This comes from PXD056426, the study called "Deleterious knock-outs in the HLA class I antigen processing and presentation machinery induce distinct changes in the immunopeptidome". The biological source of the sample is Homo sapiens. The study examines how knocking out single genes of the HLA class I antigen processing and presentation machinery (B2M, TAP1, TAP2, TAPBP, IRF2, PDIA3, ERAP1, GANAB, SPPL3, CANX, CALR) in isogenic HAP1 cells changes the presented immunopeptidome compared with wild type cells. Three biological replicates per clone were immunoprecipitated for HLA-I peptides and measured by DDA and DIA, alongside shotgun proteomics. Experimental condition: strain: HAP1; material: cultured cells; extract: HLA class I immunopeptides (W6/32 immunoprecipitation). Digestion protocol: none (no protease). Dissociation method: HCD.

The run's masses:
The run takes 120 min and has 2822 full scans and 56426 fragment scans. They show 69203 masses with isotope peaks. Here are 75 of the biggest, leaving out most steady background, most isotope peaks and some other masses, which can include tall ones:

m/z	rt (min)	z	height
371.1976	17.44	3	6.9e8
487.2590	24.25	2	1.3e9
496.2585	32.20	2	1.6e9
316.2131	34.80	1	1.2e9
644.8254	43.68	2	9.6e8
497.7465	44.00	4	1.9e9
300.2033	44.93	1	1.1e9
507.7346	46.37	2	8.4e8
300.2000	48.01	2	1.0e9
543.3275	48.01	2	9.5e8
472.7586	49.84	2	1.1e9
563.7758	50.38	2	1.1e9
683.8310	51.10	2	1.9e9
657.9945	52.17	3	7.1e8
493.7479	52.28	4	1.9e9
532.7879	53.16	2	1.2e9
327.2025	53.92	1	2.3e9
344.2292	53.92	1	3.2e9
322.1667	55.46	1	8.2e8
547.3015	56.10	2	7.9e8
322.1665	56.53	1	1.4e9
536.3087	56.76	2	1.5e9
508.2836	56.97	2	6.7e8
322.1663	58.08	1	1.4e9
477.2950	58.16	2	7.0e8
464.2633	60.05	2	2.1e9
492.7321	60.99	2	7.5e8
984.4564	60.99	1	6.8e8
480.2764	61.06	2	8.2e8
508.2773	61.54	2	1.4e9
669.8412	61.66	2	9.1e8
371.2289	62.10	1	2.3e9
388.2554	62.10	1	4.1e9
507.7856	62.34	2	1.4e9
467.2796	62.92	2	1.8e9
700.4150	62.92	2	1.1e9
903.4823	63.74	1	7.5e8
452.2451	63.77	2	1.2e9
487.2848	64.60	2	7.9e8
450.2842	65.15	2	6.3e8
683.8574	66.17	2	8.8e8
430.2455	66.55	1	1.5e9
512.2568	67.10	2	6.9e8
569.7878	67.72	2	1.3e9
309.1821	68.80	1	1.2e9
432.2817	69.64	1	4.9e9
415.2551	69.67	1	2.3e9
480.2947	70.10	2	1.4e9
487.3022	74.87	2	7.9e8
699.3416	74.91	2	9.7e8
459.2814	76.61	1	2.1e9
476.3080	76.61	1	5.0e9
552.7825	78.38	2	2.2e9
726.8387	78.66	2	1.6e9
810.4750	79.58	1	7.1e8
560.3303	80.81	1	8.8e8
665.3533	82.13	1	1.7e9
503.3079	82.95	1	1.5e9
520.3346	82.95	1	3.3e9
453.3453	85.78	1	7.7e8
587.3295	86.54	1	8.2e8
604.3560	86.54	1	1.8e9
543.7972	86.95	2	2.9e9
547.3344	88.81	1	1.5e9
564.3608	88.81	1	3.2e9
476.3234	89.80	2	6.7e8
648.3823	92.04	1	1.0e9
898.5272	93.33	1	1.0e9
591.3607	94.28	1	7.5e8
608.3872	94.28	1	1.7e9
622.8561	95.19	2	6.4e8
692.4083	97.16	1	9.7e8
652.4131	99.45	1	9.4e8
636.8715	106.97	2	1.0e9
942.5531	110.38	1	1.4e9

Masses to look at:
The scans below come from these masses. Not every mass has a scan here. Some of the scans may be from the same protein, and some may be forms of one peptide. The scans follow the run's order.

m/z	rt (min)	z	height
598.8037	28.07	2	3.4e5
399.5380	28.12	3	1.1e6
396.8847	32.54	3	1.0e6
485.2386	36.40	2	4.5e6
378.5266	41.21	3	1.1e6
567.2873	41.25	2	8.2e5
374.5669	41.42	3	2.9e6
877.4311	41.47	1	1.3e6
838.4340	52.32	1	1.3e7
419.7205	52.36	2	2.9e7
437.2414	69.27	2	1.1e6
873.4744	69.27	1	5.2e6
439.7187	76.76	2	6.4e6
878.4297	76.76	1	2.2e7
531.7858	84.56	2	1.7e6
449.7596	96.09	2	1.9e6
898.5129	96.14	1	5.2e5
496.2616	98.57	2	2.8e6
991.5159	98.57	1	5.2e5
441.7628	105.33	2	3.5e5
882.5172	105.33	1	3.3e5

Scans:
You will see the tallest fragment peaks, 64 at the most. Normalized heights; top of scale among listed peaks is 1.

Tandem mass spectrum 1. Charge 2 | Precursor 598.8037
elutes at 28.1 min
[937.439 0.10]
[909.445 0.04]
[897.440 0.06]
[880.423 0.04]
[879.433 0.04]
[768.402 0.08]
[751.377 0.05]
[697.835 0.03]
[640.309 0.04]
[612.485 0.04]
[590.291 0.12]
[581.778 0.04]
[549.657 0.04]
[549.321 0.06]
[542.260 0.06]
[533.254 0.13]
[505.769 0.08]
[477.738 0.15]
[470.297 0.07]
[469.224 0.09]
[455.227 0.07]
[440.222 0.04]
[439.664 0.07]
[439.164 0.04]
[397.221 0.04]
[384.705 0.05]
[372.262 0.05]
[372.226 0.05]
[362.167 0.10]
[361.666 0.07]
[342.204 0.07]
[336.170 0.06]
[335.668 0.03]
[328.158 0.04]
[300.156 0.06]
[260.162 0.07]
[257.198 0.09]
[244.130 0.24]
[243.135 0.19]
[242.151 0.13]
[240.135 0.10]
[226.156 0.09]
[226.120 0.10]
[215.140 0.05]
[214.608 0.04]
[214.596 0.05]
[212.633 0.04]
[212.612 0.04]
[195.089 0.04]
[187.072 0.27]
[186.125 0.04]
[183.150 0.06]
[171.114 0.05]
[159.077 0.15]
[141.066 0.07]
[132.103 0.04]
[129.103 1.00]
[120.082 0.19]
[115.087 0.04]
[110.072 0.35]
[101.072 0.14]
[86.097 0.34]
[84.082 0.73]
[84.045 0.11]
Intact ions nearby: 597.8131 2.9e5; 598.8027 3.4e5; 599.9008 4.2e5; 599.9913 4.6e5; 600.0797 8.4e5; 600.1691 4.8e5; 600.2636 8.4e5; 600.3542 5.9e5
Potential peptides:
* GELEKENHQL	99%
From: Protein Daple (CCDC88C, Q9P219)
Annotation:
  84.05 imm. E-H2O
  84.08 imm. K-NH3
  86.10 imm. L/I
  101.07 imm. Q
  110.07 imm. H
  132.10 y1
  159.08 a2
  187.07 b2
  242.15 y2-H2O
  243.14 y2-NH3
  260.16 y2
  300.16 b3
  384.71 y6^2+
  397.22 y3
  440.22 y7-H2O^2+
  469.22 b8^2+
  505.77 y8^2+
  533.25 b9^2+
  590.29 p-NH3^2+
  640.31 y5
  751.38 y6-NH3
  768.40 y6
  879.43 y7-H2O
  880.42 y7-NH3
  897.44 y7
  909.45 a8
  937.44 b8

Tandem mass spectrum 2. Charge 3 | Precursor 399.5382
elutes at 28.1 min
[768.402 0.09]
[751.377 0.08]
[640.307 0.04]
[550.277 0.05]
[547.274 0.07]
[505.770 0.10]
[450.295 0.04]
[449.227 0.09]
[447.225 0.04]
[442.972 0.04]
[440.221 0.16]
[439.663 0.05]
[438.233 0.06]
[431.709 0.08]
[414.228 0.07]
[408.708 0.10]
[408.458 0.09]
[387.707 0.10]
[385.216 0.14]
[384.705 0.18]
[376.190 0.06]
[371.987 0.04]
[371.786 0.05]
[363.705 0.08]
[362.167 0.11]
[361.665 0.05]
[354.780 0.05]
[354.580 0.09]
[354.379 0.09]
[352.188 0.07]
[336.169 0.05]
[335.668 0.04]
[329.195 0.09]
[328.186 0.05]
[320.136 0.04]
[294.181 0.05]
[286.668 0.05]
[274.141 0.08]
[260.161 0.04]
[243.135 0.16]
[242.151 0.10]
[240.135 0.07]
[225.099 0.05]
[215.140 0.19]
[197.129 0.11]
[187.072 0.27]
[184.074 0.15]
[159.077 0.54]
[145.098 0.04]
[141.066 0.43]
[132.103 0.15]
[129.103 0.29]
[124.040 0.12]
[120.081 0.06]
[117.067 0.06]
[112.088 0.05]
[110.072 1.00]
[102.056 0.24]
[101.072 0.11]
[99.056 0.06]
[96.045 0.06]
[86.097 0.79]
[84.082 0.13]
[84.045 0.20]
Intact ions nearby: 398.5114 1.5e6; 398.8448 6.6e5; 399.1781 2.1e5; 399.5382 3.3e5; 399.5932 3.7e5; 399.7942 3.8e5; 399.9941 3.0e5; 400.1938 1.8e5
The same neutral mass as scan 1, in a different charge state and at about the same time. The peaks in common include that scan's b2, y1, y2, y5, y6, y6^2+ and y8^2+.
Potential peptides:
* GELEKENHQL	99%
From: Protein Daple (CCDC88C, Q9P219)
Annotation:
  84.05 imm. E-H2O
  84.08 imm. K-NH3
  86.10 imm. L/I
  101.07 imm. Q
  102.06 imm. E
  110.07 imm. H
  132.10 y1
  159.08 a2
  187.07 b2
  242.15 y2-H2O
  243.14 y2-NH3
  260.16 y2
  376.19 y6-NH3^2+
  384.71 y6^2+
  440.22 y7-H2O^2+
  449.23 y7^2+
  505.77 y8^2+
  640.31 y5
  751.38 y6-NH3
  768.40 y6

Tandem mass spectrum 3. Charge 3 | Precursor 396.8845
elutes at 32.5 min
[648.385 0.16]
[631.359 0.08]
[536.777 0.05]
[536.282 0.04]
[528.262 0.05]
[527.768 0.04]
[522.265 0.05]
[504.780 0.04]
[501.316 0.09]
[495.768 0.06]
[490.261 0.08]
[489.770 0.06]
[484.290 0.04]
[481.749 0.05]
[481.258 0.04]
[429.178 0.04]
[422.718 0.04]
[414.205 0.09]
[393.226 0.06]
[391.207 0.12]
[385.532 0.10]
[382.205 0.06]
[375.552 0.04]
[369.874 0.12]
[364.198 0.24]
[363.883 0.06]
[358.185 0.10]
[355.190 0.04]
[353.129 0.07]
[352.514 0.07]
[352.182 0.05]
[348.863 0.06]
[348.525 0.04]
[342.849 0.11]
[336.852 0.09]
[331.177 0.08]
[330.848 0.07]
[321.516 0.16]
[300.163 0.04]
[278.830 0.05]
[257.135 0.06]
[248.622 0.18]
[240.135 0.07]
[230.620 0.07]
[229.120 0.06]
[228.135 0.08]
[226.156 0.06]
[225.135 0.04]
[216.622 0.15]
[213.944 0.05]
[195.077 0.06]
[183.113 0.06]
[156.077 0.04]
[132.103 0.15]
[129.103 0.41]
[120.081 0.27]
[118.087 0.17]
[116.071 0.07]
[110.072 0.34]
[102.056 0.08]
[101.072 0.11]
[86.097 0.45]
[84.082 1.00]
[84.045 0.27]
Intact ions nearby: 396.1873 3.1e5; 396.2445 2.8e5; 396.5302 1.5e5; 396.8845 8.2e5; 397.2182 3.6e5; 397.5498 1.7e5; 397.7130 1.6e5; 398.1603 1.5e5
Potential peptides:
* KQM(+15.99)HFRVQV	99%
From: Cytoplasmic 60S subunit biogenesis factor ZNF622 (ZNF622, Q969S3)
Annotation:
  84.05 imm. Q-NH3
  84.08 imm. K-NH3
  101.07 imm. Q
  110.07 imm. H
  118.09 y1
  120.08 imm. F
  228.14 y2-H2O
  229.12 y2-NH3
  240.14 b2-NH3
  375.55 p-CH4SO^3+
  391.21 p-NH3^3+
  393.23 y6^2+
  414.21 b6-NH3^2+
  422.72 b6^2+
  484.29 y4-NH3
  501.32 y4
  522.27 y8-NH3^2+
  527.77 b8-NH3^2+
  536.28 b8^2+
  631.36 y5-NH3
  648.39 y5

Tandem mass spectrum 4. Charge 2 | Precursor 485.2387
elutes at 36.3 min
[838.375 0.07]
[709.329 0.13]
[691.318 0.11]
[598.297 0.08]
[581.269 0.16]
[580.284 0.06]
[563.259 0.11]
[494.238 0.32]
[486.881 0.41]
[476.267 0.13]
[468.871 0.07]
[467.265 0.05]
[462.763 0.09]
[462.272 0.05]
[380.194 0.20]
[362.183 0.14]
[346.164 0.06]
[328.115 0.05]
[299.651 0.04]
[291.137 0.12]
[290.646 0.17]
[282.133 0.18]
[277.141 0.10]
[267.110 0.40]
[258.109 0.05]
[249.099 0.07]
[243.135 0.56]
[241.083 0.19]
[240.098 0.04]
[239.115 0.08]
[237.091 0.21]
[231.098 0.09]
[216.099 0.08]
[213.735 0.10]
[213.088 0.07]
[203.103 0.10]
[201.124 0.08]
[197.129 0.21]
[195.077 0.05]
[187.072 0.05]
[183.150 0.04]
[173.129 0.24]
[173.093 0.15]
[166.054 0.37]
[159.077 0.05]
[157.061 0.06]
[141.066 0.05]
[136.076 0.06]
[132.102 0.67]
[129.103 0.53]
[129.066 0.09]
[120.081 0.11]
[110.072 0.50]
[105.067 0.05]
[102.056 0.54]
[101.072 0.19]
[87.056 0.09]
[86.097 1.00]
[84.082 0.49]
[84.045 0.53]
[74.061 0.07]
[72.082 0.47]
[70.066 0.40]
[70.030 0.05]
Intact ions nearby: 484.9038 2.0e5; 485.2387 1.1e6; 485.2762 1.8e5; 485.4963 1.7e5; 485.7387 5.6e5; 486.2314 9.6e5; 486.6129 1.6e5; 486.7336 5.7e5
Potential peptides:
* HEINSQEL	99%
From: Nuclear pore complex protein Nup133 (NUP133, Q8WUM0)
Annotation:
  84.05 imm. E-H2O
  86.10 imm. L/I
  87.06 imm. N
  101.07 imm. Q
  102.06 imm. E
  110.07 imm. H
  132.10 y1
  216.10 internal SQ
  239.12 a2
  240.10 internal QE-H2O
  243.14 y2-H2O
  249.10 b2-H2O
  258.11 internal QE
  267.11 b2
  282.13 b5-H2O^2+
  291.14 b5^2+
  346.16 b6-H2O^2+
  362.18 b3-H2O
  380.19 b3
  494.24 b4
  563.26 b5-H2O
  581.27 b5
  691.32 b6-H2O
  709.33 b6
  838.38 b7

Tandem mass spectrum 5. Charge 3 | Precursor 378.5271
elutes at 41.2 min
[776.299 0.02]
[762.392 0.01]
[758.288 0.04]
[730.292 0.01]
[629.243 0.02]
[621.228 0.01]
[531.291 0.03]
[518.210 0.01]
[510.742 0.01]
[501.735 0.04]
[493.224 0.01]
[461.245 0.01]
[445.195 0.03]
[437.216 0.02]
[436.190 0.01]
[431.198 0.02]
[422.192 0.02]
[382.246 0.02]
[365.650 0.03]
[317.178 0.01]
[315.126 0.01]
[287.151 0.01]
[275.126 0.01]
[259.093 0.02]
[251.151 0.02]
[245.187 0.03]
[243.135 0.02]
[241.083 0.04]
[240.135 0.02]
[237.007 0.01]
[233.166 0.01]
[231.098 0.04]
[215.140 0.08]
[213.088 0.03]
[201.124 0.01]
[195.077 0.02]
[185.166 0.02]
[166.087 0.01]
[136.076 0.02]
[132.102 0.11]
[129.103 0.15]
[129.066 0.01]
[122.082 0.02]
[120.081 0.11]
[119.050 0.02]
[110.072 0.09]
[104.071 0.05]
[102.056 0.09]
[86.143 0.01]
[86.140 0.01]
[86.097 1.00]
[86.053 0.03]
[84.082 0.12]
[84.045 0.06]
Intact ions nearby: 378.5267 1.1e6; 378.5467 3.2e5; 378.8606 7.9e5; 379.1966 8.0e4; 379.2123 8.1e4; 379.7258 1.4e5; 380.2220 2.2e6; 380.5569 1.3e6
Potential peptides:
* LEEENHHLL	99%
From: Protein Daple (CCDC88C, Q9P219)
Annotation:
  84.05 imm. E-H2O
  86.10 imm. L/I
  102.06 imm. E
  110.07 imm. H
  132.10 y1
  215.14 a2
  231.10 internal EE-CO
  241.08 internal EE-H2O
  243.14 b2
  245.19 y2
  251.15 internal HL
  259.09 internal EE
  275.13 internal HH
  317.18 y5^2+
  382.25 y3
  436.19 b7-H2O^2+
  437.22 y7-H2O^2+
  445.20 b7^2+
  493.22 b8-NH3^2+
  501.74 b8^2+
  510.74 y8^2+
  518.21 internal ENHH
  762.39 y6

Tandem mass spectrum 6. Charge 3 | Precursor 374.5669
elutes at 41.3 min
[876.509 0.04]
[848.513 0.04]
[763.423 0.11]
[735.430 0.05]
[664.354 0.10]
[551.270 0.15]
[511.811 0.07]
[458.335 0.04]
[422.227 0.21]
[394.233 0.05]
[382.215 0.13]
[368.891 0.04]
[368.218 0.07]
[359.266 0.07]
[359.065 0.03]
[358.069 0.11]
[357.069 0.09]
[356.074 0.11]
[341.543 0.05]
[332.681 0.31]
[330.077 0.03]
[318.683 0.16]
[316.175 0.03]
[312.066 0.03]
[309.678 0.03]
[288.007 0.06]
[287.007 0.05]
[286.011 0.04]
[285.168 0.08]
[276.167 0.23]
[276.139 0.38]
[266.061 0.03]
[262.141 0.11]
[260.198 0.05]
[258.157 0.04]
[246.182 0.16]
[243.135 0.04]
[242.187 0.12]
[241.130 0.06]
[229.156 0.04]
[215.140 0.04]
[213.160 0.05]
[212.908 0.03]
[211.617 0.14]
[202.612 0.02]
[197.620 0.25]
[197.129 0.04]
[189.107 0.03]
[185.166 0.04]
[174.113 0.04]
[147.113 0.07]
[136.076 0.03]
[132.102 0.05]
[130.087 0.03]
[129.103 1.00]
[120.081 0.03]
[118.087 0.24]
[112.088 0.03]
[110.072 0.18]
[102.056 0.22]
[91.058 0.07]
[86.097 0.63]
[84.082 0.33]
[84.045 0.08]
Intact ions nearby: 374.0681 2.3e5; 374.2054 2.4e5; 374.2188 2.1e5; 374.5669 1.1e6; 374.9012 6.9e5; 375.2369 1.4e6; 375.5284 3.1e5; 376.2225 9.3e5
Potential peptides:
* RQHEIVLKV	99%
From: Nuclear pore complex protein Nup133 (NUP133, Q8WUM0)
Annotation:
  84.05 imm. E-H2O
  84.08 imm. K-NH3
  86.10 imm. L/I
  102.06 imm. E
  110.07 imm. H
  112.09 imm. R-NH3
  118.09 y1
  185.17 internal IV-CO
  202.61 b3-H2O^2+
  211.62 b3^2+
  213.16 internal IV
  215.14 internal EI-CO
  229.16 y2-NH3
  242.19 internal LK
  243.14 internal EI
  246.18 y2
  276.14 b4^2+
  285.17 b2
  332.68 b5^2+
  359.27 y3
  368.89 p-NH3^3+
  382.22 b6^2+
  394.23 a3
  422.23 b3
  458.34 y4
  551.27 b4
  664.35 b5
  735.43 a6
  763.42 b6
  848.51 a7
  876.51 b7

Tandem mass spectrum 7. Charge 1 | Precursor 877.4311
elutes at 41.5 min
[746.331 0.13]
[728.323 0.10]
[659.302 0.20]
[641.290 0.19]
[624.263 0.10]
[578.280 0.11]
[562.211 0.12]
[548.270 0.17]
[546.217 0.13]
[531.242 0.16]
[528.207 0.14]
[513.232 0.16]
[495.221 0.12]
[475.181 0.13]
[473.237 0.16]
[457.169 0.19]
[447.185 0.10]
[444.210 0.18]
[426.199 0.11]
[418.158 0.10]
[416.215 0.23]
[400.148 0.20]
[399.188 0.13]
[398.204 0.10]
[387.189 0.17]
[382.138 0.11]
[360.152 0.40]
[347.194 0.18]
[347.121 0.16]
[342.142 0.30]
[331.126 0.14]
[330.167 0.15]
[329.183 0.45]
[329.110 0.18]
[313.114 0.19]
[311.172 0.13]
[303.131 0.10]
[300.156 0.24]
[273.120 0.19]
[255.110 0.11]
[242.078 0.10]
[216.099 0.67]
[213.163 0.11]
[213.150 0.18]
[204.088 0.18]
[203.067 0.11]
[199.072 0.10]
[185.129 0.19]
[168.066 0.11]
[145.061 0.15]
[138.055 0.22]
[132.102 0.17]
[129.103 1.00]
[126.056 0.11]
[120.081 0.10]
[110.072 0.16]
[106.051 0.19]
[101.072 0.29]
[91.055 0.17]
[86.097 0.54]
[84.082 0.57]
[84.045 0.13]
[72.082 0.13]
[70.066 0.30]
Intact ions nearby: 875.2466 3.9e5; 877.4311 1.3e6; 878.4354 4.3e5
Potential peptides:
* IADSGSQSL	99%
From: GREB1-like protein (GREB1L, Q9C091)
Annotation:
  84.05 imm. Q-NH3
  86.10 imm. L/I
  101.07 imm. Q
  132.10 y1
  185.13 b2
  255.11 internal GSQ-H2O
  273.12 internal GSQ
  300.16 b3
  303.13 internal SQS
  329.18 y3-H2O
  331.13 internal ADSG
  347.12 internal DSGS
  347.19 y3
  360.15 internal SGSQ
  387.19 b4
  416.22 y4-H2O
  426.20 b5-H2O
  444.21 b5
  473.24 y5-H2O
  513.23 b6-H2O
  531.24 b6
  578.28 y6
  641.29 b7-H2O
  659.30 b7
  728.32 b8-H2O
  746.33 b8

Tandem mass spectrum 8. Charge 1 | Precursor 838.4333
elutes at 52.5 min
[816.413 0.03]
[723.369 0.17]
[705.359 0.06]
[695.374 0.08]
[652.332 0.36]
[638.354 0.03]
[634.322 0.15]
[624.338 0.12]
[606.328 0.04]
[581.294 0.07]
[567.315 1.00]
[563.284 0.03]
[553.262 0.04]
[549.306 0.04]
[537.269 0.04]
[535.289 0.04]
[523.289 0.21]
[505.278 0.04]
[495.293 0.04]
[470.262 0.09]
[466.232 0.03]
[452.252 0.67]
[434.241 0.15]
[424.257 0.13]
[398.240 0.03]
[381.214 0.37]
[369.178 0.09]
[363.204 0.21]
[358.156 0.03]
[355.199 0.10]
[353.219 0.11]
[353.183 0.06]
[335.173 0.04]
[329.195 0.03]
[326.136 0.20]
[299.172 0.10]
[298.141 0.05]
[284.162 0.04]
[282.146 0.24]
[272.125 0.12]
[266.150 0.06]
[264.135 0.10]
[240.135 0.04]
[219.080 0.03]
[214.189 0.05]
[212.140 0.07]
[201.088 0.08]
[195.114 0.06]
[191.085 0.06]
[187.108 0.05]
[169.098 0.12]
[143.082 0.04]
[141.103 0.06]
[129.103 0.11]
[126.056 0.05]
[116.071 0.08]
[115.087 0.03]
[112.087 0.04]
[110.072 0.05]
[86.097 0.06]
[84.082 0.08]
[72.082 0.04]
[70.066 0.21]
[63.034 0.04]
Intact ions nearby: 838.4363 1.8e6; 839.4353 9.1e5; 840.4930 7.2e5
Potential peptides:
* AEAPPSVAP	95%
From: Protein Daple (CCDC88C, Q9P219)
Annotation:
  70.07 imm. P
  72.08 imm. V
  116.07 y1
  169.10 y2-H2O
  187.11 y2
  195.11 internal PP
  201.09 b2
  264.14 internal PPS-H2O
  266.15 internal APP
  272.13 b3
  282.15 internal PPS
  284.16 internal PSV
  298.14 internal EAP
  353.18 internal APPS
  355.20 y4-H2O
  369.18 b4
  381.21 internal PPSV
  452.25 y5-H2O
  466.23 b5
  470.26 y5
  549.31 y6-H2O
  553.26 b6
  567.32 y6
  624.34 a7
  634.32 b7-H2O
  638.35 y7
  652.33 b7
  695.37 a8
  705.36 b8-H2O
  723.37 b8

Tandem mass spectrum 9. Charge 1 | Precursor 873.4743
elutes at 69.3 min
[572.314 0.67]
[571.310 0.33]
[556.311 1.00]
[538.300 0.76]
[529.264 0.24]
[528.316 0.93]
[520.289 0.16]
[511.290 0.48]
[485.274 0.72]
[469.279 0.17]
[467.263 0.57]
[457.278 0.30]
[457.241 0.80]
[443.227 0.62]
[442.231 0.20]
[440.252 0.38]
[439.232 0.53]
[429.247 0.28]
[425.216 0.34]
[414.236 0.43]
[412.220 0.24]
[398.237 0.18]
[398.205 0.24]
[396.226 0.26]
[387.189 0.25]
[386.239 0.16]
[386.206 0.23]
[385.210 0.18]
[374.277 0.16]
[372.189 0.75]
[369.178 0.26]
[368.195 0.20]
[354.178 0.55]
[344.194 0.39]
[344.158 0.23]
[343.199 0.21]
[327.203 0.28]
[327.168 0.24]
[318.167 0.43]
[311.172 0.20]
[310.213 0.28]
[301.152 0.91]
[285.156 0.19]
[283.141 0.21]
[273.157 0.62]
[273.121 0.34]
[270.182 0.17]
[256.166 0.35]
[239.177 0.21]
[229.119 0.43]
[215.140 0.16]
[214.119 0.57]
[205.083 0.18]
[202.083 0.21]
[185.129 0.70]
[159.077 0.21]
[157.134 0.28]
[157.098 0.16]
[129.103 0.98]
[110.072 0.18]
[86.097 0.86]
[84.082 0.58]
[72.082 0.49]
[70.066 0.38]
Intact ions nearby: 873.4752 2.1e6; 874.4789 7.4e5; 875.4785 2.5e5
Potential peptides:
* ALASGGVLDA	95%
From: Beta-1,4-glucuronyltransferase 1 (B4GAT1, O43505)
Annotation:
  72.08 imm. V
  86.10 imm. L/I
  157.13 a2
  185.13 b2
  202.08 internal SGG
  205.08 y2
  214.12 internal GGV
  256.17 b3
  270.18 internal GVL
  273.12 internal ASGG
  301.15 internal SGGV
  318.17 y3
  327.20 internal GGVL
  343.20 b4
  385.21 internal GVLD
  429.25 a6
  439.23 b6-H2O
  457.24 b6
  528.32 a7
  538.30 b7-H2O
  556.31 b7

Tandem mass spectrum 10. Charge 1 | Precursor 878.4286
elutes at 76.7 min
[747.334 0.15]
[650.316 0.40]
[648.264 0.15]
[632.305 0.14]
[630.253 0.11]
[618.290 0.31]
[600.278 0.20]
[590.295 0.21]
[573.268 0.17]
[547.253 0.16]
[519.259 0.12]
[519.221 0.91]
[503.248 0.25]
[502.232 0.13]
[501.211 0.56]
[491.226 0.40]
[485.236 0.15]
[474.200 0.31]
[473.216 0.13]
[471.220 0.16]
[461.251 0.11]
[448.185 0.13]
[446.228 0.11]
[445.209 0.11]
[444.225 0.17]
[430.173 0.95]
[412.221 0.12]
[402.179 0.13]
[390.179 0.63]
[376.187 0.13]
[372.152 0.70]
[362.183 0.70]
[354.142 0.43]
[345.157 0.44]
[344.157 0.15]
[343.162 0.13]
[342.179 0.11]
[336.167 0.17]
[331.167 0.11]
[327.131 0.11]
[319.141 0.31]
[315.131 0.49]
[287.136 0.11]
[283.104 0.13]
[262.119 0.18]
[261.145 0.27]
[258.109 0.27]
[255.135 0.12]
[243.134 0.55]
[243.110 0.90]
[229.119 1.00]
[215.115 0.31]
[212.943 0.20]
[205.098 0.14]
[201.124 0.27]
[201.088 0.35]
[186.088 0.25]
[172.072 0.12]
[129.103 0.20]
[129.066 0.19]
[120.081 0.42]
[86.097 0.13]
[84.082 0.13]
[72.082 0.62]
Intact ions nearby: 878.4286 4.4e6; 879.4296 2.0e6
Potential peptides:
* VEFGGGAEL	98%
From: Ubiquitin-related modifier 1 (URM1, Q9BTM9)
Annotation:
  72.08 imm. V
  86.10 imm. L/I
  120.08 imm. F
  172.07 internal GGG
  186.09 internal GGA
  201.12 a2
  229.12 b2
  243.11 internal GGGA
  243.13 y2-H2O
  258.11 internal GAE
  261.15 y2
  262.12 internal FGG
  315.13 internal GGAE
  319.14 internal FGGG
  376.19 b3
  446.23 y5
  485.24 y6-H2O
  503.25 y6
  519.26 a6
  547.25 b6
  590.30 a7
  600.28 b7-H2O
  618.29 b7
  632.31 y7-H2O
  650.32 y7
  747.33 b8

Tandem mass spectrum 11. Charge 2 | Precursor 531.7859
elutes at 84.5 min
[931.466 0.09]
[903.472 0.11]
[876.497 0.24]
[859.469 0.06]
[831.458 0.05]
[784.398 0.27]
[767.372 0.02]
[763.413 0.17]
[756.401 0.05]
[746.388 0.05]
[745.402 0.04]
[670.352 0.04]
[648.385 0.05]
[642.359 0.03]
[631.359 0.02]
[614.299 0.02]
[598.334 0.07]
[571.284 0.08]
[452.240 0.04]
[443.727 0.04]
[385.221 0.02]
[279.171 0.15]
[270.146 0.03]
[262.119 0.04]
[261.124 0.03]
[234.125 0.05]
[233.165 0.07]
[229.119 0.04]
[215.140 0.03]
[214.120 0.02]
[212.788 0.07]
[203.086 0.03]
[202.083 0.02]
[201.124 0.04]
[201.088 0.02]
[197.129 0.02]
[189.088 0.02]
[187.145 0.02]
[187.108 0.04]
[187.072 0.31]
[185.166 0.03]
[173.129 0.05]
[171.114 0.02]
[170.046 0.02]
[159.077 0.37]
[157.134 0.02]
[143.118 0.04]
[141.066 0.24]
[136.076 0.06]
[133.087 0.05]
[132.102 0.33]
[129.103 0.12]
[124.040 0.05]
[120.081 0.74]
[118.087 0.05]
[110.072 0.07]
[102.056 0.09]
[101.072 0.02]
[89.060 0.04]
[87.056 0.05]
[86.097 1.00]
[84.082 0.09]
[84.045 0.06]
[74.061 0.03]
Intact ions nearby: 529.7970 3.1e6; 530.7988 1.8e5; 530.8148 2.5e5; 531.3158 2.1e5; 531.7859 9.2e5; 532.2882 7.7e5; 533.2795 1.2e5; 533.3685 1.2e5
Potential peptides:
* GELDRVNFL	99%
From: Protein Daple (CCDC88C, Q9P219)
Annotation:
  84.05 imm. E-H2O
  86.10 imm. L/I
  87.06 imm. N
  102.06 imm. E
  120.08 imm. F
  132.10 y1
  159.08 a2
  187.07 b2
  201.12 internal LD-CO
  214.12 internal VN
  229.12 internal LD
  234.13 internal NF-CO
  262.12 internal NF
  279.17 y2
  385.22 internal LDR
  571.28 b5
  631.36 y5-NH3
  642.36 a6
  648.39 y5
  670.35 b6
  745.40 y6-H2O
  746.39 y6-NH3
  756.40 a7
  763.41 y6
  767.37 b7-NH3
  784.40 b7
  859.47 y7-NH3
  876.50 y7
  903.47 a8
  931.47 b8

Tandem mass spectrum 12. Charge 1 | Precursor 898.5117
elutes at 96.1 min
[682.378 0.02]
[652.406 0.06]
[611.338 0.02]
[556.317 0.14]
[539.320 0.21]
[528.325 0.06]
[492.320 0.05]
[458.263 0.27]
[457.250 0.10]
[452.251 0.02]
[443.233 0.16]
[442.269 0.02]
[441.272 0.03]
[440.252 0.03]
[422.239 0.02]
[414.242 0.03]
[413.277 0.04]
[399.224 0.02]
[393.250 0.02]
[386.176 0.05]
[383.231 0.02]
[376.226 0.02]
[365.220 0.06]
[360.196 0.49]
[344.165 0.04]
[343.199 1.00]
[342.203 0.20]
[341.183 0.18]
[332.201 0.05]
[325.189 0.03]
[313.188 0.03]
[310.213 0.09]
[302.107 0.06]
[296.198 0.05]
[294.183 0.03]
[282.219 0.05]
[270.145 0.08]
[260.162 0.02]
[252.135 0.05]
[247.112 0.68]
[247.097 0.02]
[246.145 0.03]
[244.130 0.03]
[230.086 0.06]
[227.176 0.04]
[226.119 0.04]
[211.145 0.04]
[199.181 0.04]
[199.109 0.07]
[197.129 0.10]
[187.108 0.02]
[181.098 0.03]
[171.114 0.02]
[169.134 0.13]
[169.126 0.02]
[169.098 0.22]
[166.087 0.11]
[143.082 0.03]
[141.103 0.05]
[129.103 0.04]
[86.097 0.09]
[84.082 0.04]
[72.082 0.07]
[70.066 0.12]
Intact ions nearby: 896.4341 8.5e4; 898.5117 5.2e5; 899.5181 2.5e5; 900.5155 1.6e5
Potential peptides:
* VM(+15.99)IPVPAGV	99%
From: DnaJ homolog subfamily A member 3, mitochondrial (DNAJA3, Q96EY1)
Annotation:
  70.07 imm. P
  72.08 imm. V
  86.10 imm. L/I
  141.10 internal PA-CO
  169.10 internal PA
  169.13 internal PV-CO
  197.13 internal PV
  211.15 internal IP
  226.12 internal PAG
  246.15 y3
  247.11 b2
  294.18 internal PVP
  296.20 b3-CH4SO
  310.21 internal IPV
  325.19 y4-H2O
  332.20 a3
  343.20 y4
  360.20 b3
  365.22 internal PVPA
  393.25 b4-CH4SO
  422.24 internal PVPAG
  442.27 y5
  457.25 b4
  492.32 b5-CH4SO
  528.33 a5
  539.32 y6
  556.32 b5
  652.41 y7

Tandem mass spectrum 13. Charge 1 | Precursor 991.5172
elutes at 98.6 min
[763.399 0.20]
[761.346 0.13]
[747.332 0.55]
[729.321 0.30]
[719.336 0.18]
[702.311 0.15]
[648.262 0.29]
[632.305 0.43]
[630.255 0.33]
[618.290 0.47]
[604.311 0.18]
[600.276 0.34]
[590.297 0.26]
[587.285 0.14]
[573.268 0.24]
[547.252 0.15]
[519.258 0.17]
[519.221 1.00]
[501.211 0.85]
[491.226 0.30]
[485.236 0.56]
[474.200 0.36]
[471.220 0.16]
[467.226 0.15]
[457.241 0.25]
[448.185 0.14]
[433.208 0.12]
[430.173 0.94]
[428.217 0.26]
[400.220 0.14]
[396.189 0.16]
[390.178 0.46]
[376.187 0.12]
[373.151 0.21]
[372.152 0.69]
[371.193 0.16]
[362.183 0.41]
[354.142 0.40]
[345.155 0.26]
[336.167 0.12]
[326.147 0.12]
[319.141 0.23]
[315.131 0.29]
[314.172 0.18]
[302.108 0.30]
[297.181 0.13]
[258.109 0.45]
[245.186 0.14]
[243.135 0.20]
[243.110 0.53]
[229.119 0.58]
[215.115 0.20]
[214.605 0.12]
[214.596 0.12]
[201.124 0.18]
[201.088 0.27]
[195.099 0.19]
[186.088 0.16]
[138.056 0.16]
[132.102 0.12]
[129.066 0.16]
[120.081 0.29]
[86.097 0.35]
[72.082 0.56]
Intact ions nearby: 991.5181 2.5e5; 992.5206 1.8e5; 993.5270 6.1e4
Compared with scan 10, the neutral mass is about 113.09 Da heavier. Shared peaks include scan 10's b2, b3, b6, b7 and b8. Shifted by that mass: that scan's y7 to 763.40 (y8 here).
Potential peptides:
* VEFGGGAELL	99%
From: Ubiquitin-related modifier 1 (URM1, Q9BTM9)
Annotation:
  72.08 imm. V
  86.10 imm. L/I
  120.08 imm. F
  132.10 y1
  186.09 internal GGA
  201.12 a2
  229.12 b2
  243.11 internal GGGA
  245.19 y2
  258.11 internal GAE
  314.17 internal AEL
  315.13 internal GGAE
  319.14 internal FGGG
  371.19 internal GAEL
  376.19 b3
  433.21 b4
  519.26 a6
  547.25 b6
  590.30 a7
  600.28 b7-H2O
  618.29 b7
  719.34 a8
  729.32 b8-H2O
  747.33 b8
  763.40 y8

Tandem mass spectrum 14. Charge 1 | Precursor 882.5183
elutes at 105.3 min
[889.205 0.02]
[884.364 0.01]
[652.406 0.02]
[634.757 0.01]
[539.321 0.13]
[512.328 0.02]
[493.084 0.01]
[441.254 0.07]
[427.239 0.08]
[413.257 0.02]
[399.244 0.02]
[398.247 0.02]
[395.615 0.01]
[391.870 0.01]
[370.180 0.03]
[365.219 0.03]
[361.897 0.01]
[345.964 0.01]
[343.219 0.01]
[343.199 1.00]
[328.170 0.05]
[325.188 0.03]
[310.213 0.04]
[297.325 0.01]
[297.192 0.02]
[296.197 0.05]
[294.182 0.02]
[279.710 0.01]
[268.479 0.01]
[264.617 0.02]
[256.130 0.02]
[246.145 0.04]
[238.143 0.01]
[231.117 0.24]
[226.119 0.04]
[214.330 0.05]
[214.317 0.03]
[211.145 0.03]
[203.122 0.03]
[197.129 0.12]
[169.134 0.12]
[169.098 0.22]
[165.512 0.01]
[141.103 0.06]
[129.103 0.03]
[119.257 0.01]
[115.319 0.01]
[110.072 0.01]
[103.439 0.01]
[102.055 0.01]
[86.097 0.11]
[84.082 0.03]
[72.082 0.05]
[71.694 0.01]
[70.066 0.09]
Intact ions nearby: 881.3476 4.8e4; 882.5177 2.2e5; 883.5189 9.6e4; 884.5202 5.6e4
Compared with scan 12, the neutral mass is about 15.99 Da lighter. Recurring here: that scan's y3, y4, y6 and y7. Shifted by that mass: scan 12's b2 to 231.12, b4 to 441.25.
Potential peptides:
* VMIPVPAGV	98%
From: DnaJ homolog subfamily A member 3, mitochondrial (DNAJA3, Q96EY1)
Annotation:
  70.07 imm. P
  72.08 imm. V
  86.10 imm. L/I
  141.10 internal PA-CO
  169.10 internal PA
  169.13 internal PV-CO
  197.13 internal PV
  203.12 a2
  211.15 internal IP
  226.12 internal PAG
  231.12 b2
  246.15 y3
  294.18 internal PVP
  310.21 internal IPV
  325.19 y4-H2O
  343.20 y4
  365.22 internal PVPA
  413.26 a4
  441.25 b4
  539.32 y6
  652.41 y7

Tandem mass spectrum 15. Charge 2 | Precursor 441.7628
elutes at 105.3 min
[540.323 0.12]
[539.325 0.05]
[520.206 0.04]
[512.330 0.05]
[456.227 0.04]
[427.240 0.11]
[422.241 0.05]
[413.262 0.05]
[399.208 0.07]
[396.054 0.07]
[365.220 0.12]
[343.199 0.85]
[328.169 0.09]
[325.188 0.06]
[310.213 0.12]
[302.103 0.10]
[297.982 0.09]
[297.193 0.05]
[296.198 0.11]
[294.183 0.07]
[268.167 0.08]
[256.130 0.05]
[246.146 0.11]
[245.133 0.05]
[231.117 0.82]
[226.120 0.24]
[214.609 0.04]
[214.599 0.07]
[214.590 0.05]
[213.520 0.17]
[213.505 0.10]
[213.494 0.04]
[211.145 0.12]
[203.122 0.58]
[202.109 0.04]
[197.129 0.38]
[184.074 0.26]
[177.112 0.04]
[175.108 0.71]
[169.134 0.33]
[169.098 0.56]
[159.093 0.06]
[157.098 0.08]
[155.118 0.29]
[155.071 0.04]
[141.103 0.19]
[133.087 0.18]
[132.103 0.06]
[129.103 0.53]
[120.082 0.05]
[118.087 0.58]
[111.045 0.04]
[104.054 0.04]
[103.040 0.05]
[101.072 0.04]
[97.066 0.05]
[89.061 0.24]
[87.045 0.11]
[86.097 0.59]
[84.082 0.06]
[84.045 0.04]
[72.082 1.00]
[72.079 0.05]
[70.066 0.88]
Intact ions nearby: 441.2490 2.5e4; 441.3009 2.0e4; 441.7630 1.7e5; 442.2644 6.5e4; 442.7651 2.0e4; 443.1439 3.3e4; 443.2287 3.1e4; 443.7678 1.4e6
Same neutral mass as scan 14, at another charge and at about the same time. Shared peaks include scan 14's b2, y3, y4 and y6.
Potential peptides:
* VMIPVPAGV	99%
From: DnaJ homolog subfamily A member 3, mitochondrial (DNAJA3, Q96EY1)
Annotation:
  70.07 imm. P
  72.08 imm. V
  86.10 imm. L/I
  104.05 imm. M
  118.09 y1
  141.10 internal PA-CO
  157.10 y2-H2O
  169.10 internal PA
  169.13 internal PV-CO
  175.11 y2
  197.13 internal PV
  203.12 a2
  211.15 internal IP
  226.12 internal PAG
  231.12 b2
  245.13 internal MI
  246.15 y3
  268.17 internal VPA
  294.18 internal PVP
  310.21 internal IPV
  325.19 y4-H2O
  343.20 y4
  365.22 internal PVPA
  422.24 internal PVPAG
  512.33 a5
  539.33 y6
  540.32 b5

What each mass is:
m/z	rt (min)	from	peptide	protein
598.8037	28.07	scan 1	GELEKENHQL	CCDC88C
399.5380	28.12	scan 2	GELEKENHQL	CCDC88C
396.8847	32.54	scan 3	KQM(+15.99)HFRVQV	ZNF622
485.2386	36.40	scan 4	HEINSQEL	NUP133
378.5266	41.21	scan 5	LEEENHHLL	CCDC88C
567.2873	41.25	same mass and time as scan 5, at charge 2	LEEENHHLL	CCDC88C
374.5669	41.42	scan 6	RQHEIVLKV	NUP133
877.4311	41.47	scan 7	IADSGSQSL	GREB1L
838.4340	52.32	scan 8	AEAPPSVAP	CCDC88C
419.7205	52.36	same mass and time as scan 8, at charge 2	AEAPPSVAP	CCDC88C
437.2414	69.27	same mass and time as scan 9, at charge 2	ALASGGVLDA	B4GAT1
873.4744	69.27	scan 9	ALASGGVLDA	B4GAT1
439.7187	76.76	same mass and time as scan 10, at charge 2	VEFGGGAEL	URM1
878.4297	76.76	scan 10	VEFGGGAEL	URM1
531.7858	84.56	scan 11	GELDRVNFL	CCDC88C
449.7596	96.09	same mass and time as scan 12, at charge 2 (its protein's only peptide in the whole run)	VM(+15.99)IPVPAGV	DNAJA3 (rests on one peptide)
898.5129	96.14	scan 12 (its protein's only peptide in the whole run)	VM(+15.99)IPVPAGV	DNAJA3 (rests on one peptide)
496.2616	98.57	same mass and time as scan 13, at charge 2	VEFGGGAELL	URM1
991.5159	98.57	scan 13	VEFGGGAELL	URM1
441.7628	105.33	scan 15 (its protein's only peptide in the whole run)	VMIPVPAGV	DNAJA3 (rests on one peptide)
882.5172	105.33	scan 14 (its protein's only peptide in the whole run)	VMIPVPAGV	DNAJA3 (rests on one peptide)

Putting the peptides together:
- Scans 1, 2, 5, 8 and 11: 4 peptides of Protein Daple (CCDC88C, Q9P219). These scans cover residues 497-506, 1256-1264, 1331-1339 and 1760-1768 of its 2028 residues.
- Scans 4 and 6: 2 peptides of Nuclear pore complex protein Nup133 (NUP133, Q8WUM0). These scans cover residues 780-788 and 939-946 of its 1156 residues.
- Scans 10 and 13: 2 peptides of Ubiquitin-related modifier 1 (URM1, Q9BTM9). These scans cover residues 9-18 of its 101 residues.